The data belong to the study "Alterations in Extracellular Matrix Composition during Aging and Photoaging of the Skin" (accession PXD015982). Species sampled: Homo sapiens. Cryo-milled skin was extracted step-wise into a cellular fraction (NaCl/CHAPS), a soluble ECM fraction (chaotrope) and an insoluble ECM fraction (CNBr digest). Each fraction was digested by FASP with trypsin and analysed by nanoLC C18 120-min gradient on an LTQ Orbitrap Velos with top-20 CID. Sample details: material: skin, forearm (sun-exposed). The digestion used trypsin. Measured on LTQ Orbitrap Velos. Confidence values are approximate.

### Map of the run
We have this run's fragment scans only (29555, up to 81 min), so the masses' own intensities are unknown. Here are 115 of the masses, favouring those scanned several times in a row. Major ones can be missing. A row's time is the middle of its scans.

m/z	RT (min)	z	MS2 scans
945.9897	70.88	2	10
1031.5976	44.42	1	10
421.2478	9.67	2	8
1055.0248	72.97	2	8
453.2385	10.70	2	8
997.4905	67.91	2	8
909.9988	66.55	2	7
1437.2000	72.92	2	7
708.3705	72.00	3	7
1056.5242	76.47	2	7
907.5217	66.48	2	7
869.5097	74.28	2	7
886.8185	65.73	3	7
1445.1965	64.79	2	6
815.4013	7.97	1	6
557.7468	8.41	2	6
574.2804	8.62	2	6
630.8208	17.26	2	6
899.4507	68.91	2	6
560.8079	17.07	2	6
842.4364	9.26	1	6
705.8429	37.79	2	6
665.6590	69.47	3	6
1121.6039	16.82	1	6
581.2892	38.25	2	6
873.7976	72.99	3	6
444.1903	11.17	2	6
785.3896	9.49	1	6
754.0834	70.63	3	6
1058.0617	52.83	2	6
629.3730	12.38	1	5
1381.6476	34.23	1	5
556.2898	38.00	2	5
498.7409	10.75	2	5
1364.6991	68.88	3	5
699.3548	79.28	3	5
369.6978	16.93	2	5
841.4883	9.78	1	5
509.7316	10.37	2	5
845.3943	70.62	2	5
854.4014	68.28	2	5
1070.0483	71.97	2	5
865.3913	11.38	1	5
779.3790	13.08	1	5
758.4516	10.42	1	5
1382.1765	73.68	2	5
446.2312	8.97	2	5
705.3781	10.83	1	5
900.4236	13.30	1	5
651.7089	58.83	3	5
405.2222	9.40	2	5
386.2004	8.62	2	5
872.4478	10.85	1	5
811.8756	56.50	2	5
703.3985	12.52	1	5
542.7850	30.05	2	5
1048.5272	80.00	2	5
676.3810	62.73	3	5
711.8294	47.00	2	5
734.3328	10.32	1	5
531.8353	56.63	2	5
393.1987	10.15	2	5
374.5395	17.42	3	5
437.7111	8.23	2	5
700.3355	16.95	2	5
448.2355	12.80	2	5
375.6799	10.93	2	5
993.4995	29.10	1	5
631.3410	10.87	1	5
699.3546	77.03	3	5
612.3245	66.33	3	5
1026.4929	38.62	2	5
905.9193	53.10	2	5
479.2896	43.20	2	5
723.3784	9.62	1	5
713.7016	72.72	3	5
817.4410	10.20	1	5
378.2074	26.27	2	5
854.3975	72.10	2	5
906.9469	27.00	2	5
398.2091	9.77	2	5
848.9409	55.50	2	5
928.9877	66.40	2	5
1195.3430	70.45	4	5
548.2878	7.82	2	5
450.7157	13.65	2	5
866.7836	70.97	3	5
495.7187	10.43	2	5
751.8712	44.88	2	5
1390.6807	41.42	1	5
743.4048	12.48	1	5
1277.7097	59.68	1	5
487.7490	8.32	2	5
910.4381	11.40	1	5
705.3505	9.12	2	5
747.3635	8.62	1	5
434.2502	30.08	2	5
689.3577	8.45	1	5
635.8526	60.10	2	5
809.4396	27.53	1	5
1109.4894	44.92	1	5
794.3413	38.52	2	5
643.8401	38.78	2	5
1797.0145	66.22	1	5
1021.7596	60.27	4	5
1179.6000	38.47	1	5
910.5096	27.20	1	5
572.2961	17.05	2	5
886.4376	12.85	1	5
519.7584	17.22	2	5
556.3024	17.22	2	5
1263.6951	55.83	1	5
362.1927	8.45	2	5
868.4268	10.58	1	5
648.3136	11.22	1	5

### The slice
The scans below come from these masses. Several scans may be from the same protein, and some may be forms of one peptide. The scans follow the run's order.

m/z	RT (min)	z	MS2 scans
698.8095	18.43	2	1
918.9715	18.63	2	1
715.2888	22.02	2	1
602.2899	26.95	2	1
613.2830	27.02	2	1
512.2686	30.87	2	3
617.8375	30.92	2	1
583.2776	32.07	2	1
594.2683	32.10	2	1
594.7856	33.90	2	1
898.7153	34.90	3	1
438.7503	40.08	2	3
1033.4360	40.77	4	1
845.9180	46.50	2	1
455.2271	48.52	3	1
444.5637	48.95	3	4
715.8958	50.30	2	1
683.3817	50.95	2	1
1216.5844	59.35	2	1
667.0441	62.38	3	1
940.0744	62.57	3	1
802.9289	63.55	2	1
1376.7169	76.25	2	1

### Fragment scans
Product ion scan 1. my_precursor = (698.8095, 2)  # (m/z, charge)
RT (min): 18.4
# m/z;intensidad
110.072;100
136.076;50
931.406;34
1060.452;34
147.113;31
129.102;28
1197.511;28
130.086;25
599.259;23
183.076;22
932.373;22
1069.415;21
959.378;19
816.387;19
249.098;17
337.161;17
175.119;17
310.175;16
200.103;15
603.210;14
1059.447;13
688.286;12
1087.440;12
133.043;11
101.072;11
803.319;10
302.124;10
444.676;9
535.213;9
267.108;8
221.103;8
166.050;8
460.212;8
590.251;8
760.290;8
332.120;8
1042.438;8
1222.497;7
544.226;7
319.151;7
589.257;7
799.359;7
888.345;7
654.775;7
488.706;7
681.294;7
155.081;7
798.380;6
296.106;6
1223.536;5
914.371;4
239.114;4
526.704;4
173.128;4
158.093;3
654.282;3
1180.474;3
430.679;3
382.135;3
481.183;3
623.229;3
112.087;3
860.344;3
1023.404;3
Likeliest peptide: AQHEDQVEQYK with a sodium ion in place of a proton (+21.982 Da) (unlocalised)
How sure: very likely
Other possibilities: none close
Matched peaks: 101.072 = Imm-Q, 110.072 = Imm-H, 129.102 = y1-H2O+, 130.086 = y1-NH3+, 136.076 = Imm-Y, 147.113 = y1+, 183.076 = b2-NH3+, 200.103 = b2+, 239.114 = int(HE-CO), 249.098 = int(HE-H2O), 267.108 = int(HE), 310.175 = y2+, 319.151 = b3-H2O+, 337.161 = b3+, 382.135 = int(HED), 535.213 = b9-H2O++, 544.226 = b9++, 589.257 = y4+, 590.251 = y9-H2O++, 599.259 = y9++, 654.282 = y10-H2O++, 654.775 = y10-NH3++, 798.380 = y6-H2O+, 799.359 = y6-NH3+, 816.387 = y6+, 931.406 = y7+, 959.378 = b8+, 1042.438 = y8-H2O+, 1059.447 = a9+, 1060.452 = y8+, 1087.440 = b9+, 1180.474 = y9-NH3+, 1197.511 = y9+

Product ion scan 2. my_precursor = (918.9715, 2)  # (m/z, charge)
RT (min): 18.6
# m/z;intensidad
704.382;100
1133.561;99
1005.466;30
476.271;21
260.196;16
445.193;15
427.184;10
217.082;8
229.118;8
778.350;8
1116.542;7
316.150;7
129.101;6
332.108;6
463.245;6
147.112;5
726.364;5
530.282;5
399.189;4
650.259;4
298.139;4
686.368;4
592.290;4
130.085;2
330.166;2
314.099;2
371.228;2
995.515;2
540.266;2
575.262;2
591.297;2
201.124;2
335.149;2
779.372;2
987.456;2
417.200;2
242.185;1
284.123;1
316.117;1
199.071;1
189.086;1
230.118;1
Likeliest peptide: MVQFHFTNKDLESLK
How sure: long shot
Other possibilities: ESVSSGETHVPNGRRPK [long shot]
The fragments do not clearly separate these candidates.
Matched peaks (top candidate): 129.101 = y1-H2O+, 130.085 = y1-NH3+, 147.112 = y1+, 189.086 = int(ES-CO), 199.071 = int(ES-H2O), 201.124 = int(SL), 217.082 = int(ES), 229.118 = int(DL), 242.185 = y2-H2O+, 260.196 = y2+, 330.166 = int(LES), 445.193 = int(DLES), 476.271 = y4+, 686.368 = y6-H2O+, 704.382 = y6+, 987.456 = b8-H2O+, 1005.466 = b8+, 1116.542 = b9-NH3+, 1133.561 = b9+

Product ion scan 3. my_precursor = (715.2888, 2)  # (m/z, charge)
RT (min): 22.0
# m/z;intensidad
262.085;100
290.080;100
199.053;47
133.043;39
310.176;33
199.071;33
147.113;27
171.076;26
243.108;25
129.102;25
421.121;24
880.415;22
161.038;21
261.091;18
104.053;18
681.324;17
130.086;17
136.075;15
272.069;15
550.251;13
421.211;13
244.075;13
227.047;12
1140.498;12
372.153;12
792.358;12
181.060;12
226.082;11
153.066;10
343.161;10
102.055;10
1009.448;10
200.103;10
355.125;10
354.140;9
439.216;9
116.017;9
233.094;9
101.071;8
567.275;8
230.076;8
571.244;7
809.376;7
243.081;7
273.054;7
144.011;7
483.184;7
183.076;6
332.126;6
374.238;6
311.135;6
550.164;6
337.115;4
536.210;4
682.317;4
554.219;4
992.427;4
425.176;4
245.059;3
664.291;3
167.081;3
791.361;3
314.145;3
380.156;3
Likeliest peptide: C[Carbamidomethyl]EMEAQNQEYK
How sure: near certain
Other possibilities: none close
Matched peaks: 101.071 = Imm-Q, 102.055 = Imm-E, 104.053 = Imm-M, 129.102 = y1-H2O+, 130.086 = y1-NH3+, 133.043 = a1+, 136.075 = Imm-Y, 147.113 = y1+, 200.103 = int(AQ), 233.094 = int(EM-CO), 243.081 = int(EM-H2O), 243.108 = int(QN), 261.091 = int(EM), 262.085 = a2+, 272.069 = b2-H2O+, 290.080 = b2+, 310.176 = y2+, 314.145 = int(AQN), 332.126 = int(MEA), 354.140 = int(NQE-H2O), 372.153 = int(NQE), 421.121 = b3+, 421.211 = y3-H2O+, 439.216 = y3+, 550.164 = b4+, 550.251 = y4-NH3+, 567.275 = y4+, 664.291 = y5-NH3+, 681.324 = y5+, 791.361 = y6-H2O+, 792.358 = y6-NH3+, 809.376 = y6+, 880.415 = y7+, 992.427 = y8-NH3+, 1009.448 = y8+, 1140.498 = y9+

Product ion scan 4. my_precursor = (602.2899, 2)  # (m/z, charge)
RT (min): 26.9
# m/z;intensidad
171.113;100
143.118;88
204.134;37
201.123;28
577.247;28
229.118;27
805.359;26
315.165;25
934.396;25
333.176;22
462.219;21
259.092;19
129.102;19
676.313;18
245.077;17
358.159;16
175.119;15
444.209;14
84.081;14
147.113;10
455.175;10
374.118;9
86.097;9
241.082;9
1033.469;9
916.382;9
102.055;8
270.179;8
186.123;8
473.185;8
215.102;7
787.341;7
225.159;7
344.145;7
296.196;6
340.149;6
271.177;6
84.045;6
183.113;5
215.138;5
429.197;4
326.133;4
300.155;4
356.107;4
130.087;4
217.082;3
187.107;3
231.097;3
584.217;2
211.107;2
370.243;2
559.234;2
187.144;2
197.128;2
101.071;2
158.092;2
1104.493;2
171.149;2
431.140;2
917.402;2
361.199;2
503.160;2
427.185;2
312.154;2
Likeliest peptide: VAVEEVDEEGK
How sure: near certain
Other possibilities: none close
Matched peaks: 84.045 = Imm-E-H2O, 84.081 = Imm-K-NH3, 102.055 = Imm-E, 129.102 = y1-H2O+, 130.087 = y1-NH3+, 143.118 = a2+, 147.113 = y1+, 171.113 = b2+, 186.123 = y2-H2O+, 187.107 = y2-NH3+, 201.123 = int(VE-CO), 204.134 = y2+, 211.107 = int(VE-H2O), 215.102 = int(VD), 217.082 = int(DE-CO), 229.118 = int(VE), 231.097 = int(EE-CO), 241.082 = int(EE-H2O), 245.077 = int(DE), 259.092 = int(EE), 270.179 = b3+, 300.155 = int(AVE), 315.165 = y3-H2O+, 326.133 = int(EVD-H2O), 333.176 = y3+, 340.149 = int(VEE-H2O), 344.145 = int(EVD), 356.107 = int(DEE-H2O), 358.159 = int(VEE), 374.118 = int(DEE), 429.197 = int(AVEE), 431.140 = int(DEEG), 444.209 = y4-H2O+, 462.219 = y4+, 473.185 = int(EEVD), 559.234 = y5-H2O+, 577.247 = y5+, 676.313 = y6+, 787.341 = y7-H2O+, 805.359 = y7+, 916.382 = y8-H2O+, 934.396 = y8+, 1033.469 = y9+, 1104.493 = y10+

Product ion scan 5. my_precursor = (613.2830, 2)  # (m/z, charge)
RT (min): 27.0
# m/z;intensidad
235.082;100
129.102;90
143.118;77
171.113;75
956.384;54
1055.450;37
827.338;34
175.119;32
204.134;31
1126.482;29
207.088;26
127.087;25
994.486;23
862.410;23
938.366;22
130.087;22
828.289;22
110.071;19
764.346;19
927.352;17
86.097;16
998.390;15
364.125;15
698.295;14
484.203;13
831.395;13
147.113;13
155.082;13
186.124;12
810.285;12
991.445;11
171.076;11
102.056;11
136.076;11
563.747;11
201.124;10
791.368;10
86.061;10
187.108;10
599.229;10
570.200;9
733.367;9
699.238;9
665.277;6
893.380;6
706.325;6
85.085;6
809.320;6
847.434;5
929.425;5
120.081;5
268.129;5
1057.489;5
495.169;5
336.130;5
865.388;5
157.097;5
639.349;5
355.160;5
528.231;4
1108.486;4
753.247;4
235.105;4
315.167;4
Compared with scan 4, this peptide measures about 21.99 Da heavier. Shared peaks include scan 4's b2+, y1+ and y2+. Moved by the same mass: that scan's y3+ to 355.160, y4+ to 484.203, y5+ to 599.229, y6+ to 698.295, y7+ to 827.338.
Likeliest peptide: VAVEEVDEEGK plus a sodium ion in place of a proton (+21.982 Da), site not determined
How sure: very likely
Other possibilities: none close
Matched peaks: 102.056 = Imm-E, 129.102 = y1-H2O+, 130.087 = y1-NH3+, 143.118 = a2+, 147.113 = y1+, 171.113 = b2+, 186.124 = y2-H2O+, 187.108 = y2-NH3+, 204.134 = y2+, 355.160 = y3+, 484.203 = y4+, 495.169 = int(VDEE[Cation:Na]), 528.231 = y9++, 563.747 = y10++, 599.229 = y5+, 698.295 = y6+, 809.320 = y7-H2O+, 827.338 = y7+, 938.366 = y8-H2O+, 956.384 = y8+, 1055.450 = y9+, 1108.486 = y10-H2O+, 1126.482 = y10+

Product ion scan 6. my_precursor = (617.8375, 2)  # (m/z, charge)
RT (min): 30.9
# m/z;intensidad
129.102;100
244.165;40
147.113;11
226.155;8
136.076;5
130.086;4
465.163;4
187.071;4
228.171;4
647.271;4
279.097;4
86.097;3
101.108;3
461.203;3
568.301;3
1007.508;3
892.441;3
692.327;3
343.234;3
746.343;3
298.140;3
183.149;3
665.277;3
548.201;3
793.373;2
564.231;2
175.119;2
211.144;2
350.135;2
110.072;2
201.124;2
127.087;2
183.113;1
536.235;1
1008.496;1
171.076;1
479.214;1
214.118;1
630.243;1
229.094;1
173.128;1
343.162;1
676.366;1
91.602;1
Likeliest peptide: VKGEYDVTVPK
How sure: near certain
Other possibilities: none close
Matched peaks: 101.108 = Imm-K, 129.102 = y1-H2O+, 130.086 = y1-NH3+, 136.076 = Imm-Y, 147.113 = y1+, 211.144 = b2-NH3+, 226.155 = y2-H2O+, 228.171 = b2+, 244.165 = y2+, 343.234 = y3+, 350.135 = int(GEY), 465.163 = int(GEYD), 479.214 = int(YDVT), 568.301 = y10++, 692.327 = b6+, 892.441 = b8+, 1007.508 = y9+

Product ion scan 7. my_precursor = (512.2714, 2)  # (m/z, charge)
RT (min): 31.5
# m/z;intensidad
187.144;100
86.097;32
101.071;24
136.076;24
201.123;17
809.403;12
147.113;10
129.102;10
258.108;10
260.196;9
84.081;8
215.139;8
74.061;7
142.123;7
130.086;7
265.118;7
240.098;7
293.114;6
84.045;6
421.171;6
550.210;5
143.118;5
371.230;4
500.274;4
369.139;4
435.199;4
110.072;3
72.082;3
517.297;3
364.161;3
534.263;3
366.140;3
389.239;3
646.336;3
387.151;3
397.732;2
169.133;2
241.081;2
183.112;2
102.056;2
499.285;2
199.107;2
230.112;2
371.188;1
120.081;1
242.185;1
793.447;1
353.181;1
Likeliest peptide: TIYEQELK
How sure: near certain
Other possibilities: none close
Matched peaks: 74.061 = a1+, 84.045 = Imm-E-H2O, 84.081 = Imm-K-NH3, 86.097 = Imm-L/I, 101.071 = Imm-Q, 102.056 = Imm-E, 129.102 = y1-H2O+, 130.086 = y1-NH3+, 136.076 = Imm-Y, 147.113 = y1+, 187.144 = a2+, 215.139 = b2+, 230.112 = int(EQ-CO), 240.098 = int(EQ-H2O), 242.185 = y2-H2O+, 258.108 = int(EQ), 260.196 = y2+, 265.118 = int(YE-CO), 293.114 = int(YE), 369.139 = int(EQE-H2O), 371.230 = y3-H2O+, 387.151 = int(EQE), 389.239 = y3+, 421.171 = int(YEQ), 499.285 = y4-H2O+, 500.274 = y4-NH3+, 517.297 = y4+, 550.210 = int(YEQE), 646.336 = y5+, 809.403 = y6+

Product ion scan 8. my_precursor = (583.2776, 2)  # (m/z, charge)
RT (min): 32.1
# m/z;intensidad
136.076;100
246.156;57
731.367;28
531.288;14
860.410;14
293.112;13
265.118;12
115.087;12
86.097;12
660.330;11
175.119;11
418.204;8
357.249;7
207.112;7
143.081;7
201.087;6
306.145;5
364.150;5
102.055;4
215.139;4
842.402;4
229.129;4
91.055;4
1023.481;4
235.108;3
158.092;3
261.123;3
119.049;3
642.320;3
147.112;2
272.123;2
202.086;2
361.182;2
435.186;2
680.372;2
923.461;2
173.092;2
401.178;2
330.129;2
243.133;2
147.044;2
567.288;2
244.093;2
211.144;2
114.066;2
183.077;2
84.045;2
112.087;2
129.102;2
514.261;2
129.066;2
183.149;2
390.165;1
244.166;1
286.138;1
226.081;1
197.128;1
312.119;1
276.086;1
Likeliest peptide: AAYEAELGDAR
How sure: near certain
Other possibilities: none close
Matched peaks: 84.045 = Imm-E-H2O, 86.097 = Imm-L/I, 102.055 = Imm-E, 112.087 = Imm-R-NH3, 115.087 = a2+, 136.076 = Imm-Y, 143.081 = b2+, 158.092 = y1-NH3+, 173.092 = int(EA-CO), 175.119 = y1+, 183.077 = int(EA-H2O), 201.087 = int(EA), 207.112 = int(AY-CO), 215.139 = int(EL-CO), 229.129 = y2-NH3+, 235.108 = int(AY), 243.133 = int(EL), 244.093 = int(GDA), 246.156 = y2+, 265.118 = int(YE-CO), 286.138 = int(LGD), 293.112 = int(YE), 306.145 = b3+, 312.119 = int(EAE-H2O), 330.129 = int(EAE), 361.182 = y3+, 364.150 = int(AYE), 401.178 = y4-NH3+, 418.204 = y4+, 435.186 = b4+, 514.261 = y5-NH3+, 531.288 = y5+, 642.320 = y6-H2O+, 660.330 = y6+, 731.367 = y7+, 842.402 = y8-H2O+, 860.410 = y8+, 1023.481 = y9+

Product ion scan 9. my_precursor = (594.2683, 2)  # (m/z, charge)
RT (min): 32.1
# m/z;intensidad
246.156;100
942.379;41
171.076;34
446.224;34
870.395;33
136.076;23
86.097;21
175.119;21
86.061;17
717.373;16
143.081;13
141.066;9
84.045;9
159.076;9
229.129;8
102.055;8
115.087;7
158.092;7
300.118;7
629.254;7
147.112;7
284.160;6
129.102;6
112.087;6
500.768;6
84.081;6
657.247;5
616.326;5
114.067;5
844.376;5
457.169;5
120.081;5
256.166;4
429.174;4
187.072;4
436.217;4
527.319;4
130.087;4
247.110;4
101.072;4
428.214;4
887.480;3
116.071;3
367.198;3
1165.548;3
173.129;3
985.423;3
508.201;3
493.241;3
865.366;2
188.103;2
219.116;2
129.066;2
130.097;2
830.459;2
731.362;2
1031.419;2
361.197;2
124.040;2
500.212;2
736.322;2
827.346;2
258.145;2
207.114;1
Against scan 8, this peptide measures about 21.98 Da heavier. Recurring here: that scan's b2+, y1+, y2+ and y7+. Shifted by that mass: that scan's b4+ to 457.169.
Likeliest peptide: AAYEAELGDAR plus a sodium ion in place of a proton (+21.982 Da), site not determined
How sure: very likely
Other possibilities: none close
Matched peaks: 84.045 = Imm-E-H2O, 86.097 = Imm-L/I, 102.055 = Imm-E, 112.087 = Imm-R-NH3, 115.087 = a2+, 136.076 = Imm-Y, 143.081 = b2+, 158.092 = y1-NH3+, 159.076 = int(DA-CO), 175.119 = y1+, 187.072 = int(DA), 229.129 = y2-NH3+, 246.156 = y2+, 429.174 = a4+, 457.169 = b4+, 629.254 = a6+, 657.247 = b6+, 731.362 = y7+, 827.346 = b8+, 865.366 = y8-NH3+, 942.379 = b9+

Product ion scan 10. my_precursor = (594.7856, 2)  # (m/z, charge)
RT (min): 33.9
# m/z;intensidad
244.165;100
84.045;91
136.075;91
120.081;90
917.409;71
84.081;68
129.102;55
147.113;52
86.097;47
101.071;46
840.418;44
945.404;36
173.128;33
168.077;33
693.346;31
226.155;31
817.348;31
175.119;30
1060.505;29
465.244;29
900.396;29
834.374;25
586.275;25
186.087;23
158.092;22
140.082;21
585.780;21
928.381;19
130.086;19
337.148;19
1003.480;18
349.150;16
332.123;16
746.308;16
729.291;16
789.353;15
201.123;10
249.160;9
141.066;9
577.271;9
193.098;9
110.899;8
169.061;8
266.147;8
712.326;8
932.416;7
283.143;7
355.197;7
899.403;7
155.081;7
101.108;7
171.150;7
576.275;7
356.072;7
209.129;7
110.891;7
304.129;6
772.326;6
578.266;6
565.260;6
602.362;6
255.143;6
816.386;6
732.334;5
Likeliest peptide: QGYFVEAQPK and a sodium ion in place of a proton (+21.982 Da), position not fixed by the fragments
How sure: very likely
Other possibilities: none close
Matched peaks: 84.045 = Imm-Q-NH3, 84.081 = Imm-K-NH3, 101.071 = a1+, 101.108 = Imm-K, 120.081 = Imm-F, 129.102 = y1-H2O+, 130.086 = y1-NH3+, 136.075 = Imm-Y, 147.113 = y1+, 158.092 = a2+, 168.077 = b2-H2O+, 169.061 = b2-NH3+, 186.087 = b2+, 226.155 = y2-H2O+, 244.165 = y2+, 332.123 = b3-NH3+, 349.150 = b3+, 355.197 = y3-NH3+, 576.275 = y5-H2O+, 577.271 = b5-H2O+, 578.266 = b5-NH3+, 585.780 = precursor-H2O++, 586.275 = precursor-NH3++, 693.346 = y6+, 729.291 = b6-NH3+, 746.308 = b6+, 789.353 = a7+, 817.348 = b7+, 840.418 = y7+, 917.409 = a8+, 928.381 = b8-NH3+, 945.404 = b8+, 1003.480 = y8+, 1060.505 = y9+

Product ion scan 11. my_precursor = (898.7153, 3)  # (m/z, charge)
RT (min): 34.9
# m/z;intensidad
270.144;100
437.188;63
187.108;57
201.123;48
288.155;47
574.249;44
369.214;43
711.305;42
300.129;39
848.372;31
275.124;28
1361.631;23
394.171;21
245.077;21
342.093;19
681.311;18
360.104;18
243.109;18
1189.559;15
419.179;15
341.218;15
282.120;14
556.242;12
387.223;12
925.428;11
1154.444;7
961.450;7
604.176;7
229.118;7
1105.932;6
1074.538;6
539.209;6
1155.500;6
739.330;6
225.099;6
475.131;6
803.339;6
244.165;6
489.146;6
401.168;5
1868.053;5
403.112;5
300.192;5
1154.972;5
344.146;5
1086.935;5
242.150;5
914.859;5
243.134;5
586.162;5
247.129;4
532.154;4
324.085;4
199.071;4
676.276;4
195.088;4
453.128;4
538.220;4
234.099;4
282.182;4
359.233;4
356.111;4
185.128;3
Likeliest peptide: SVTVVEDDEDEDGDDLLHHHHGSH
How sure: near certain
Other possibilities: none close
Matched peaks: 187.108 = b2+, 195.088 = int(HG), 201.123 = int(VT), 225.099 = y2-H2O+, 229.118 = int(VE), 243.109 = y2+, 245.077 = int(ED), 247.129 = int(HH-CO), 270.144 = b3-H2O+, 275.124 = int(HH), 282.120 = y3-H2O+, 282.182 = int(VTV-H2O), 288.155 = b3+, 300.129 = y3+, 300.192 = int(VTV), 342.093 = int(EDD-H2O), 344.146 = int(VED), 360.104 = int(EDD), 369.214 = b4-H2O+, 387.223 = b4+, 401.168 = int(GDDL), 403.112 = int(DGDD), 419.179 = y4-H2O+, 437.188 = y4+, 475.131 = int(DDED), 489.146 = int(EDDE), 556.242 = y5-H2O+, 574.249 = y5+, 681.311 = y12++, 711.305 = y6+, 803.339 = y14++, 848.372 = y7+, 961.450 = y8+, 1074.538 = y9+, 1189.559 = y10+

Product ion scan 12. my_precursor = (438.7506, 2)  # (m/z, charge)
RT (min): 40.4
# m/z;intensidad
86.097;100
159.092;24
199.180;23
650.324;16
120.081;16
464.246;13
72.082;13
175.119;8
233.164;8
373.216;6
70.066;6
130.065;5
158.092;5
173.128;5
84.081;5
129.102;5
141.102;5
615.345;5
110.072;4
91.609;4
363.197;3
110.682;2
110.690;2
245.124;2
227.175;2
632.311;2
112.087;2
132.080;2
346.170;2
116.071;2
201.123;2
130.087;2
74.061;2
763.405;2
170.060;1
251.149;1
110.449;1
Likeliest peptide: LLWTTSR
How sure: near certain
Other possibilities: none close
Matched peaks: 74.061 = Imm-T, 86.097 = Imm-L/I, 112.087 = Imm-R-NH3, 158.092 = y1-NH3+, 159.092 = Imm-W, 175.119 = y1+, 199.180 = a2+, 227.175 = b2+, 245.124 = y2-NH3+, 346.170 = y3-NH3+, 363.197 = y3+, 464.246 = y4+, 615.345 = b5+, 632.311 = y5-H2O+, 650.324 = y5+, 763.405 = y6+

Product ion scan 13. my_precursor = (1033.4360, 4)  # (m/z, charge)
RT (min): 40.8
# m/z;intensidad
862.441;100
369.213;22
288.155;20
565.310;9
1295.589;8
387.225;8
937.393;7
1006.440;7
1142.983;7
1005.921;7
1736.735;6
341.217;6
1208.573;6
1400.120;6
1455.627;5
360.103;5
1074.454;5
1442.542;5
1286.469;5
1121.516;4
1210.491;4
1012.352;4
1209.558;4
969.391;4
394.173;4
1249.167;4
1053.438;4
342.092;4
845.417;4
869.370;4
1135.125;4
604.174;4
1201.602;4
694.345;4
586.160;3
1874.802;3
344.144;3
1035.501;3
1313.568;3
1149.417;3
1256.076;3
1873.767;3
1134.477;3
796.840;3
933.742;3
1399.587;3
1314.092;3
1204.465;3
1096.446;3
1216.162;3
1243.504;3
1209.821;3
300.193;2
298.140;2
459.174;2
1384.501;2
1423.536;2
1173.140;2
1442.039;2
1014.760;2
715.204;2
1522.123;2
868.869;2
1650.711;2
Compared with scan 11, the neutral mass is about 1436.59 Da heavier. The peaks in common include that scan's b3+ and b4+. Moved by the same mass, divided by the ion's charge: scan 11's y3+ to 1736.735 (y16+ here), y4+ to 1873.767 (y17+ here), y12++ to 1399.587 (y25++ here).
Likeliest peptide: SVTVVEDDEDEDGDDLLHHHHGSHC[Carbamidomethyl]SSSGDPAEYNLR
How sure: near certain
Other possibilities: none close
Matched peaks: 288.155 = b3+, 298.140 = int(PAE), 300.193 = int(VTV), 342.092 = int(EDD-H2O), 344.144 = int(VED), 360.103 = int(EDD), 369.213 = b4-H2O+, 387.225 = b4+, 459.174 = int(VEDD), 565.310 = y4+, 694.345 = y5+, 796.840 = y14++, 845.417 = y7-NH3+, 862.441 = y7+, 868.869 = y16++, 937.393 = y17++, 1005.921 = y18++, 1014.760 = y27+++, 1074.454 = y19++, 1121.516 = y10+, 1134.477 = y30+++, 1142.983 = y20++, 1208.573 = y11+, 1256.076 = y22++, 1295.589 = y12+, 1313.568 = y23++, 1399.587 = y25++, 1455.627 = y13+, 1736.735 = y16+, 1873.767 = y17+

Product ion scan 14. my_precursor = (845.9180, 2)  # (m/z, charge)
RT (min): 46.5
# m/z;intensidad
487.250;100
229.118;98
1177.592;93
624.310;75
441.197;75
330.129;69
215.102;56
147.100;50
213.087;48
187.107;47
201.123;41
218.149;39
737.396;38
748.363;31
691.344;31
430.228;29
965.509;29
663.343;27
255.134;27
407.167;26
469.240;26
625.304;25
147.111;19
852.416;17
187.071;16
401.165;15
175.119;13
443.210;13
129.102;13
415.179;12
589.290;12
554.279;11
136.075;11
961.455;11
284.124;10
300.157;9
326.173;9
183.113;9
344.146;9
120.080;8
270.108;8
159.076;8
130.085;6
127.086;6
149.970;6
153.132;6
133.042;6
Likeliest peptide: IDVDAPDIDIHGPDAK
How sure: near certain
Other possibilities: none close
Matched peaks: 129.102 = y1-H2O+, 130.085 = y1-NH3+, 147.111 = y1+, 159.076 = int(DA-CO), 187.071 = int(DA), 187.107 = int(DV-CO), 201.123 = a2+, 213.087 = int(PD), 215.102 = int(DV), 218.149 = y2+, 229.118 = b2+, 270.108 = int(GPD), 284.124 = int(DAP), 330.129 = int(DVD), 344.146 = int(DID), 401.165 = int(DVDA), 407.167 = int(HGPD), 430.228 = y4+, 441.197 = int(PDID), 443.210 = b4+, 469.240 = y5-H2O+, 487.250 = y5+, 554.279 = int(PDIDI), 589.290 = y11++, 624.310 = y6+, 737.396 = y7+, 852.416 = y8+, 965.509 = y9+, 1177.592 = y11+

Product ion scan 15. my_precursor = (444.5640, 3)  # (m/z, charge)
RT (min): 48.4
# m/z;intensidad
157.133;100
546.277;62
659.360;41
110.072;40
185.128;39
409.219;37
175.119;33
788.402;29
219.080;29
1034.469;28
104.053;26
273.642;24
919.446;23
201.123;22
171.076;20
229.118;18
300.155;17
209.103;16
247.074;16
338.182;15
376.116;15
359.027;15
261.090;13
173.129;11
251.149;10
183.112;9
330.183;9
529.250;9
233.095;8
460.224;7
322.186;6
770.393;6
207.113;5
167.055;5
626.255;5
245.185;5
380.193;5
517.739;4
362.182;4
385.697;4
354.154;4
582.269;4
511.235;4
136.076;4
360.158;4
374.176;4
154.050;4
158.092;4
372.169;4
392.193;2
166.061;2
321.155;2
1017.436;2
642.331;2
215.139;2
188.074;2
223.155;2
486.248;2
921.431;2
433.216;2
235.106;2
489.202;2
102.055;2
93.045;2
Likeliest peptide: LALDMEIHAYR
How sure: near certain
Other possibilities: none close
Matched peaks: 102.055 = Imm-E, 104.053 = Imm-M, 110.072 = Imm-H, 136.076 = Imm-Y, 157.133 = a2+, 158.092 = y1-NH3+, 175.119 = y1+, 185.128 = b2+, 201.123 = int(LD-CO), 207.113 = int(AY-CO), 209.103 = int(HA), 219.080 = int(DM-CO), 223.155 = int(IH-CO), 229.118 = int(LD), 233.095 = int(ME-CO), 235.106 = int(AY), 247.074 = int(DM), 251.149 = int(IH), 261.090 = int(ME), 273.642 = y4++, 300.155 = int(ALD), 321.155 = y2-NH3+, 322.186 = int(IHA), 330.183 = y5++, 338.182 = y2+, 360.158 = int(LDM), 362.182 = int(EIH-H2O), 374.176 = int(MEI), 376.116 = int(DME), 380.193 = int(EIH), 385.697 = y6-H2O++, 392.193 = y3-NH3+, 409.219 = y3+, 460.224 = y7++, 489.202 = int(LDME), 511.235 = int(MEIH), 517.739 = y8++, 529.250 = y4-NH3+, 546.277 = y4+, 642.331 = y5-NH3+, 659.360 = y5+, 770.393 = y6-H2O+, 788.402 = y6+, 919.446 = y7+, 1017.436 = y8-NH3+, 1034.469 = y8+

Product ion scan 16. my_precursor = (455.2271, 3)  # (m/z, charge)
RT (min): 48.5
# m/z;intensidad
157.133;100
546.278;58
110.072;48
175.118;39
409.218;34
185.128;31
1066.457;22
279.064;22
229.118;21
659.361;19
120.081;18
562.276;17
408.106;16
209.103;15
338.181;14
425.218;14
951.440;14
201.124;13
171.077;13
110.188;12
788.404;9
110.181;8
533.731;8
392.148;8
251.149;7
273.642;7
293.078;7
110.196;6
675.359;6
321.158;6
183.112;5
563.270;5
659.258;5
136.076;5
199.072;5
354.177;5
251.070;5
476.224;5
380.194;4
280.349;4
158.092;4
Likeliest peptide: unknown

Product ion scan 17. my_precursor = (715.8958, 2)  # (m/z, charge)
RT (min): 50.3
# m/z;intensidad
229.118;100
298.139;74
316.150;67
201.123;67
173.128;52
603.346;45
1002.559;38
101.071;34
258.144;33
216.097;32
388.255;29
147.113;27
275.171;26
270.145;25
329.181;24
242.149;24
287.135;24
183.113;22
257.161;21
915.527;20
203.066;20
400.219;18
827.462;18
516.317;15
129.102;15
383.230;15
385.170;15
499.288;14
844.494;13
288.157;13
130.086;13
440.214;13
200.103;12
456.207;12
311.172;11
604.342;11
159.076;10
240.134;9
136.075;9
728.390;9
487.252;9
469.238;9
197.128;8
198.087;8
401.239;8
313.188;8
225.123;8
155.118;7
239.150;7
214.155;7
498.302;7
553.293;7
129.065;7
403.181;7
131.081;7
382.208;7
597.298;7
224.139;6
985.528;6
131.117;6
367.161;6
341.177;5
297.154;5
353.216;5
Likeliest peptide: IDSLSAQLSQLQK
How sure: near certain
Other possibilities: none close
Matched peaks: 101.071 = Imm-Q, 129.102 = y1-H2O+, 130.086 = y1-NH3+, 131.081 = int(SA-CO), 147.113 = y1+, 159.076 = int(SA), 198.087 = int(SQ-H2O), 200.103 = int(AQ), 201.123 = a2+, 203.066 = int(DS), 214.155 = int(QL-CO), 216.097 = int(SQ), 229.118 = b2+, 242.149 = int(QL), 257.161 = y2-H2O+, 258.144 = y2-NH3+, 275.171 = y2+, 287.135 = int(SAQ), 288.157 = a3+, 298.139 = b3-H2O+, 311.172 = int(QLS-H2O), 313.188 = int(AQL), 316.150 = b3+, 329.181 = int(QLS), 388.255 = y3+, 400.219 = int(LSAQ), 403.181 = int(DSLS), 498.302 = y4-H2O+, 499.288 = y4-NH3+, 516.317 = y4+, 603.346 = y5+, 827.462 = y7-NH3+, 844.494 = y7+, 915.527 = y8+, 985.528 = y9-NH3+, 1002.559 = y9+

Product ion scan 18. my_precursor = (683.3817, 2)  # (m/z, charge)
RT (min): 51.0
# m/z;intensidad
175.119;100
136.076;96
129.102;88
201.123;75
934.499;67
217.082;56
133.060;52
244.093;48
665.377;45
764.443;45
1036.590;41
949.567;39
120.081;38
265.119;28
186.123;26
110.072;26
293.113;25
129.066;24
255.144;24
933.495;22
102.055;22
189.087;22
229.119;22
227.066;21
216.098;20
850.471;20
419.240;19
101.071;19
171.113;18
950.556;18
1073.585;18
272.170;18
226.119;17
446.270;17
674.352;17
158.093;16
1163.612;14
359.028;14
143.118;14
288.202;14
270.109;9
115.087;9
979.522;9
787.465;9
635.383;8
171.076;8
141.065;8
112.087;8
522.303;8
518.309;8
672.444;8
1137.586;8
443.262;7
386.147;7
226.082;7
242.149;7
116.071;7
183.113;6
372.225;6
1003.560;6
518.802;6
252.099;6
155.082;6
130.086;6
Likeliest peptide: TDLSGKVFVFPR
How sure: near certain
Other possibilities: none close
Matched peaks: 112.087 = Imm-R-NH3, 120.081 = Imm-F, 158.093 = y1-NH3+, 175.119 = y1+, 189.087 = a2+, 217.082 = b2+, 255.144 = y2-NH3+, 272.170 = y2+, 372.225 = int(SGKV), 419.240 = y3+, 518.309 = y4+, 518.802 = y9++, 665.377 = y5+, 764.443 = y6+, 949.567 = y8+, 1036.590 = y9+

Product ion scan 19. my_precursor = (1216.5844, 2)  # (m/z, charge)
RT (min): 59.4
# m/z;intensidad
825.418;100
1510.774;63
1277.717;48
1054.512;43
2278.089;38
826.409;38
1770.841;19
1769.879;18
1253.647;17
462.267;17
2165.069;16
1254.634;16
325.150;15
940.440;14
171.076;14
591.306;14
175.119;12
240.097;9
Likeliest peptide: GPP[Oxidation]GPP[Oxidation]GASGDGSLLSLDYAELSSR
How sure: likely
Other possibilities: none close
Matched peaks: 171.076 = int(P[Oxidation]G), 175.119 = y1+, 325.150 = b4+, 462.267 = y4+, 591.306 = y5+, 825.418 = y7+, 940.440 = y8+, 1054.512 = y21++, 1253.647 = y11+, 1510.774 = y14+, 1769.879 = y17+, 1770.841 = b19+, 2165.069 = y22+, 2278.089 = y23+

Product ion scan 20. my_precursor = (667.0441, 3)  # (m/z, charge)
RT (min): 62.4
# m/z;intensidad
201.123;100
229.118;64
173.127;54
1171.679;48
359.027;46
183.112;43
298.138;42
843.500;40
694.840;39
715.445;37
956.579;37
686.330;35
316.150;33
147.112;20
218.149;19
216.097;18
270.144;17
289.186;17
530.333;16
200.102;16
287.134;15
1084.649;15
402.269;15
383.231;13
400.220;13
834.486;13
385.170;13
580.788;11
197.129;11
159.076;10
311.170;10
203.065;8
Against scan 17, the neutral mass is about 568.33 Da heavier. The peaks in common include scan 17's b2+, b3+ and y1+. Moved by the same mass: that scan's y2+ to 843.500 (y7+ here), y3+ to 956.579 (y8+ here), y4+ to 1084.649 (y9+ here), y5+ to 1171.679 (y10+ here).
Likeliest peptide: IDSLSAQLSQLQK[Carbamidomethyl]QLAAK
How sure: very likely
Other possibilities: none close
Matched peaks: 147.112 = y1+, 159.076 = int(SA), 200.102 = int(AQ), 201.123 = a2+, 203.065 = int(DS), 216.097 = int(SQ), 218.149 = y2+, 229.118 = b2+, 287.134 = int(SAQ), 289.186 = y3+, 298.138 = b3-H2O+, 316.150 = b3+, 400.220 = int(LSAQ), 402.269 = y4+, 530.333 = y5+, 715.445 = y6+, 843.500 = y7+, 956.579 = y8+, 1084.649 = y9+, 1171.679 = y10+

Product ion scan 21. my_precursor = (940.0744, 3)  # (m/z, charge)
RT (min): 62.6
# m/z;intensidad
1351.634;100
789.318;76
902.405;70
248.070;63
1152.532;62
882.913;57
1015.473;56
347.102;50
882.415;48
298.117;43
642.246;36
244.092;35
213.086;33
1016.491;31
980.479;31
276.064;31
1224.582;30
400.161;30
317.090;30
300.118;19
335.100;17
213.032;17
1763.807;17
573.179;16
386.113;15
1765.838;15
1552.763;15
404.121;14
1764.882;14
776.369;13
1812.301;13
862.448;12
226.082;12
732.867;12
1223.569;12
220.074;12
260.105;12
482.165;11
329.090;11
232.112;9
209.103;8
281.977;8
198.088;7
Likeliest peptide: SC[Carbamidomethyl]SSSC[Carbamidomethyl]VATDPDSIGAAHLIFC[Carbamidomethyl]C[Carbamidomethyl]FR
How sure: near certain
Other possibilities: none close
Matched peaks: 209.103 = int(AH), 213.086 = int(DP), 220.074 = a2+, 232.112 = int(C[Carbamidomethyl]V-CO), 248.070 = b2+, 260.105 = int(C[Carbamidomethyl]V), 300.118 = int(PDS), 317.090 = b3-H2O+, 335.100 = b3+, 404.121 = b4-H2O+, 642.246 = y4+, 732.867 = y12++, 776.369 = y13++, 789.318 = y5+, 882.415 = y15++, 882.913 = y15++ 13C, 902.405 = y6+, 1015.473 = y7+, 1152.532 = y8+, 1223.569 = y9+, 1351.634 = y11+, 1763.807 = y15+

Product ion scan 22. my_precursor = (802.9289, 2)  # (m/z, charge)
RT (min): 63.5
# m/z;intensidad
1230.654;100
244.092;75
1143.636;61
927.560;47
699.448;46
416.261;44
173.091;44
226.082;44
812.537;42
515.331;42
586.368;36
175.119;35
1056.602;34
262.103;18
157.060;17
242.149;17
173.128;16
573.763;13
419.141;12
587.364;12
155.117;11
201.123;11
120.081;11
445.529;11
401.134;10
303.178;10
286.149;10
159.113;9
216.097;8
Likeliest peptide: SSSISSEDILAVLQR
How sure: near certain
Other possibilities: none close
Matched peaks: 157.060 = b2-H2O+, 173.128 = int(SI-CO), 175.119 = y1+, 201.123 = int(SI), 242.149 = int(LQ), 244.092 = b3-H2O+, 262.103 = b3+, 286.149 = y2-NH3+, 303.178 = y2+, 416.261 = y3+, 419.141 = int(SSED), 515.331 = y4+, 586.368 = y5+, 699.448 = y6+, 812.537 = y7+, 927.560 = y8+, 1056.602 = y9+, 1143.636 = y10+, 1230.654 = y11+

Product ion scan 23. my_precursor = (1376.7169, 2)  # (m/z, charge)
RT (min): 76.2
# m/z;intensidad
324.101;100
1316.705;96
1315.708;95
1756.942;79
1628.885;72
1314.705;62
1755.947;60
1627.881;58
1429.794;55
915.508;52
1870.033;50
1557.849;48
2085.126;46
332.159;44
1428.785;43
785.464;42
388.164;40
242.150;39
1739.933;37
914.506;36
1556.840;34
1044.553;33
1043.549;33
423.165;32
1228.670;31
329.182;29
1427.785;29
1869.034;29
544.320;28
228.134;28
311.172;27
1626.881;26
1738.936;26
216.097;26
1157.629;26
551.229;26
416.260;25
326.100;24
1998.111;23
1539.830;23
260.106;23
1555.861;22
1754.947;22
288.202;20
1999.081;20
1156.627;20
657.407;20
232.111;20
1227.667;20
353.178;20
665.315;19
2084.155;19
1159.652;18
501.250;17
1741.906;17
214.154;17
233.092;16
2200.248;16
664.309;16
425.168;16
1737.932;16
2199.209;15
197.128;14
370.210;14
Likeliest peptide: no confident match

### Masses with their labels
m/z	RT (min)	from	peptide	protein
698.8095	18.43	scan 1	AQHEDQVEQYK plus a sodium ion in place of a proton (+21.982 Da), site not determined	LMNA
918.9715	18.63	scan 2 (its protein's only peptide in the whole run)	MVQFHFTNKDLESLK (only a guess)	MED25, if the peptide is right (rests on one peptide)
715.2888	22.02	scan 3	C[Carbamidomethyl]EMEAQNQEYK	KRT15 (or a close relative)
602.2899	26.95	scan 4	VAVEEVDEEGK	LMNA
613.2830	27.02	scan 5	VAVEEVDEEGK with a sodium ion in place of a proton (+21.982 Da); the site is not settled	LMNA
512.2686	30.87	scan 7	TIYEQELK	KRT80 (or a close relative)
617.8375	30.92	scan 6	VKGEYDVTVPK	AHNAK
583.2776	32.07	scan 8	AAYEAELGDAR	LMNA
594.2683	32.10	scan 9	AAYEAELGDAR, carrying a sodium ion in place of a proton (+21.982 Da) at an undetermined site	LMNA
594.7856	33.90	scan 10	QGYFVEAQPK plus a sodium ion in place of a proton (+21.982 Da), site not determined	APCS
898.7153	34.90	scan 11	SVTVVEDDEDEDGDDLLHHHHGSH	LMNA
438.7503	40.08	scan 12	LLWTTSR	JUP (or a close relative)
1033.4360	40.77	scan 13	SVTVVEDDEDEDGDDLLHHHHGSHC[Carbamidomethyl]SSSGDPAEYNLR	LMNA
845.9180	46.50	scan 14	IDVDAPDIDIHGPDAK	AHNAK
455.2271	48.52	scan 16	unknown	-
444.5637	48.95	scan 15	LALDMEIHAYR	LMNA
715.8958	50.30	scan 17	IDSLSAQLSQLQK	LMNA
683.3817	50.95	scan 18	TDLSGKVFVFPR	APCS
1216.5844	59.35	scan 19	GPP[Oxidation]GPP[Oxidation]GASGDGSLLSLDYAELSSR (uncertain)	COL17A1, if the peptide is right
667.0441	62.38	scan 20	IDSLSAQLSQLQK[Carbamidomethyl]QLAAK	LMNA
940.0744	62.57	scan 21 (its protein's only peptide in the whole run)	SC[Carbamidomethyl]SSSC[Carbamidomethyl]VATDPDSIGAAHLIFC[Carbamidomethyl]C[Carbamidomethyl]FR	SLURP1 (rests on one peptide)
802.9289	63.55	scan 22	SSSISSEDILAVLQR	COL17A1
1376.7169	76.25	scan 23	unknown	-

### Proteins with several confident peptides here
- Scans 1, 4, 5, 8, 9, 11, 13, 15, 17 and 20: 8 peptides of Prelamin-A/C (LMNA, P02545). These scans cover residues 79-89, 250-260, 299-316, 367-377, 440-450 and 546-582 of its 664 residues.
- Scans 6 and 14: 2 peptides of Neuroblast differentiation-associated protein AHNAK (AHNAK, Q09666). These scans cover residues 711-721 and 3260-3275 of its 5890 residues.
- Scans 10 and 18: 2 peptides of Serum amyloid P-component (APCS, P02743). These scans cover residues 21-32 and 140-149 of its 223 residues.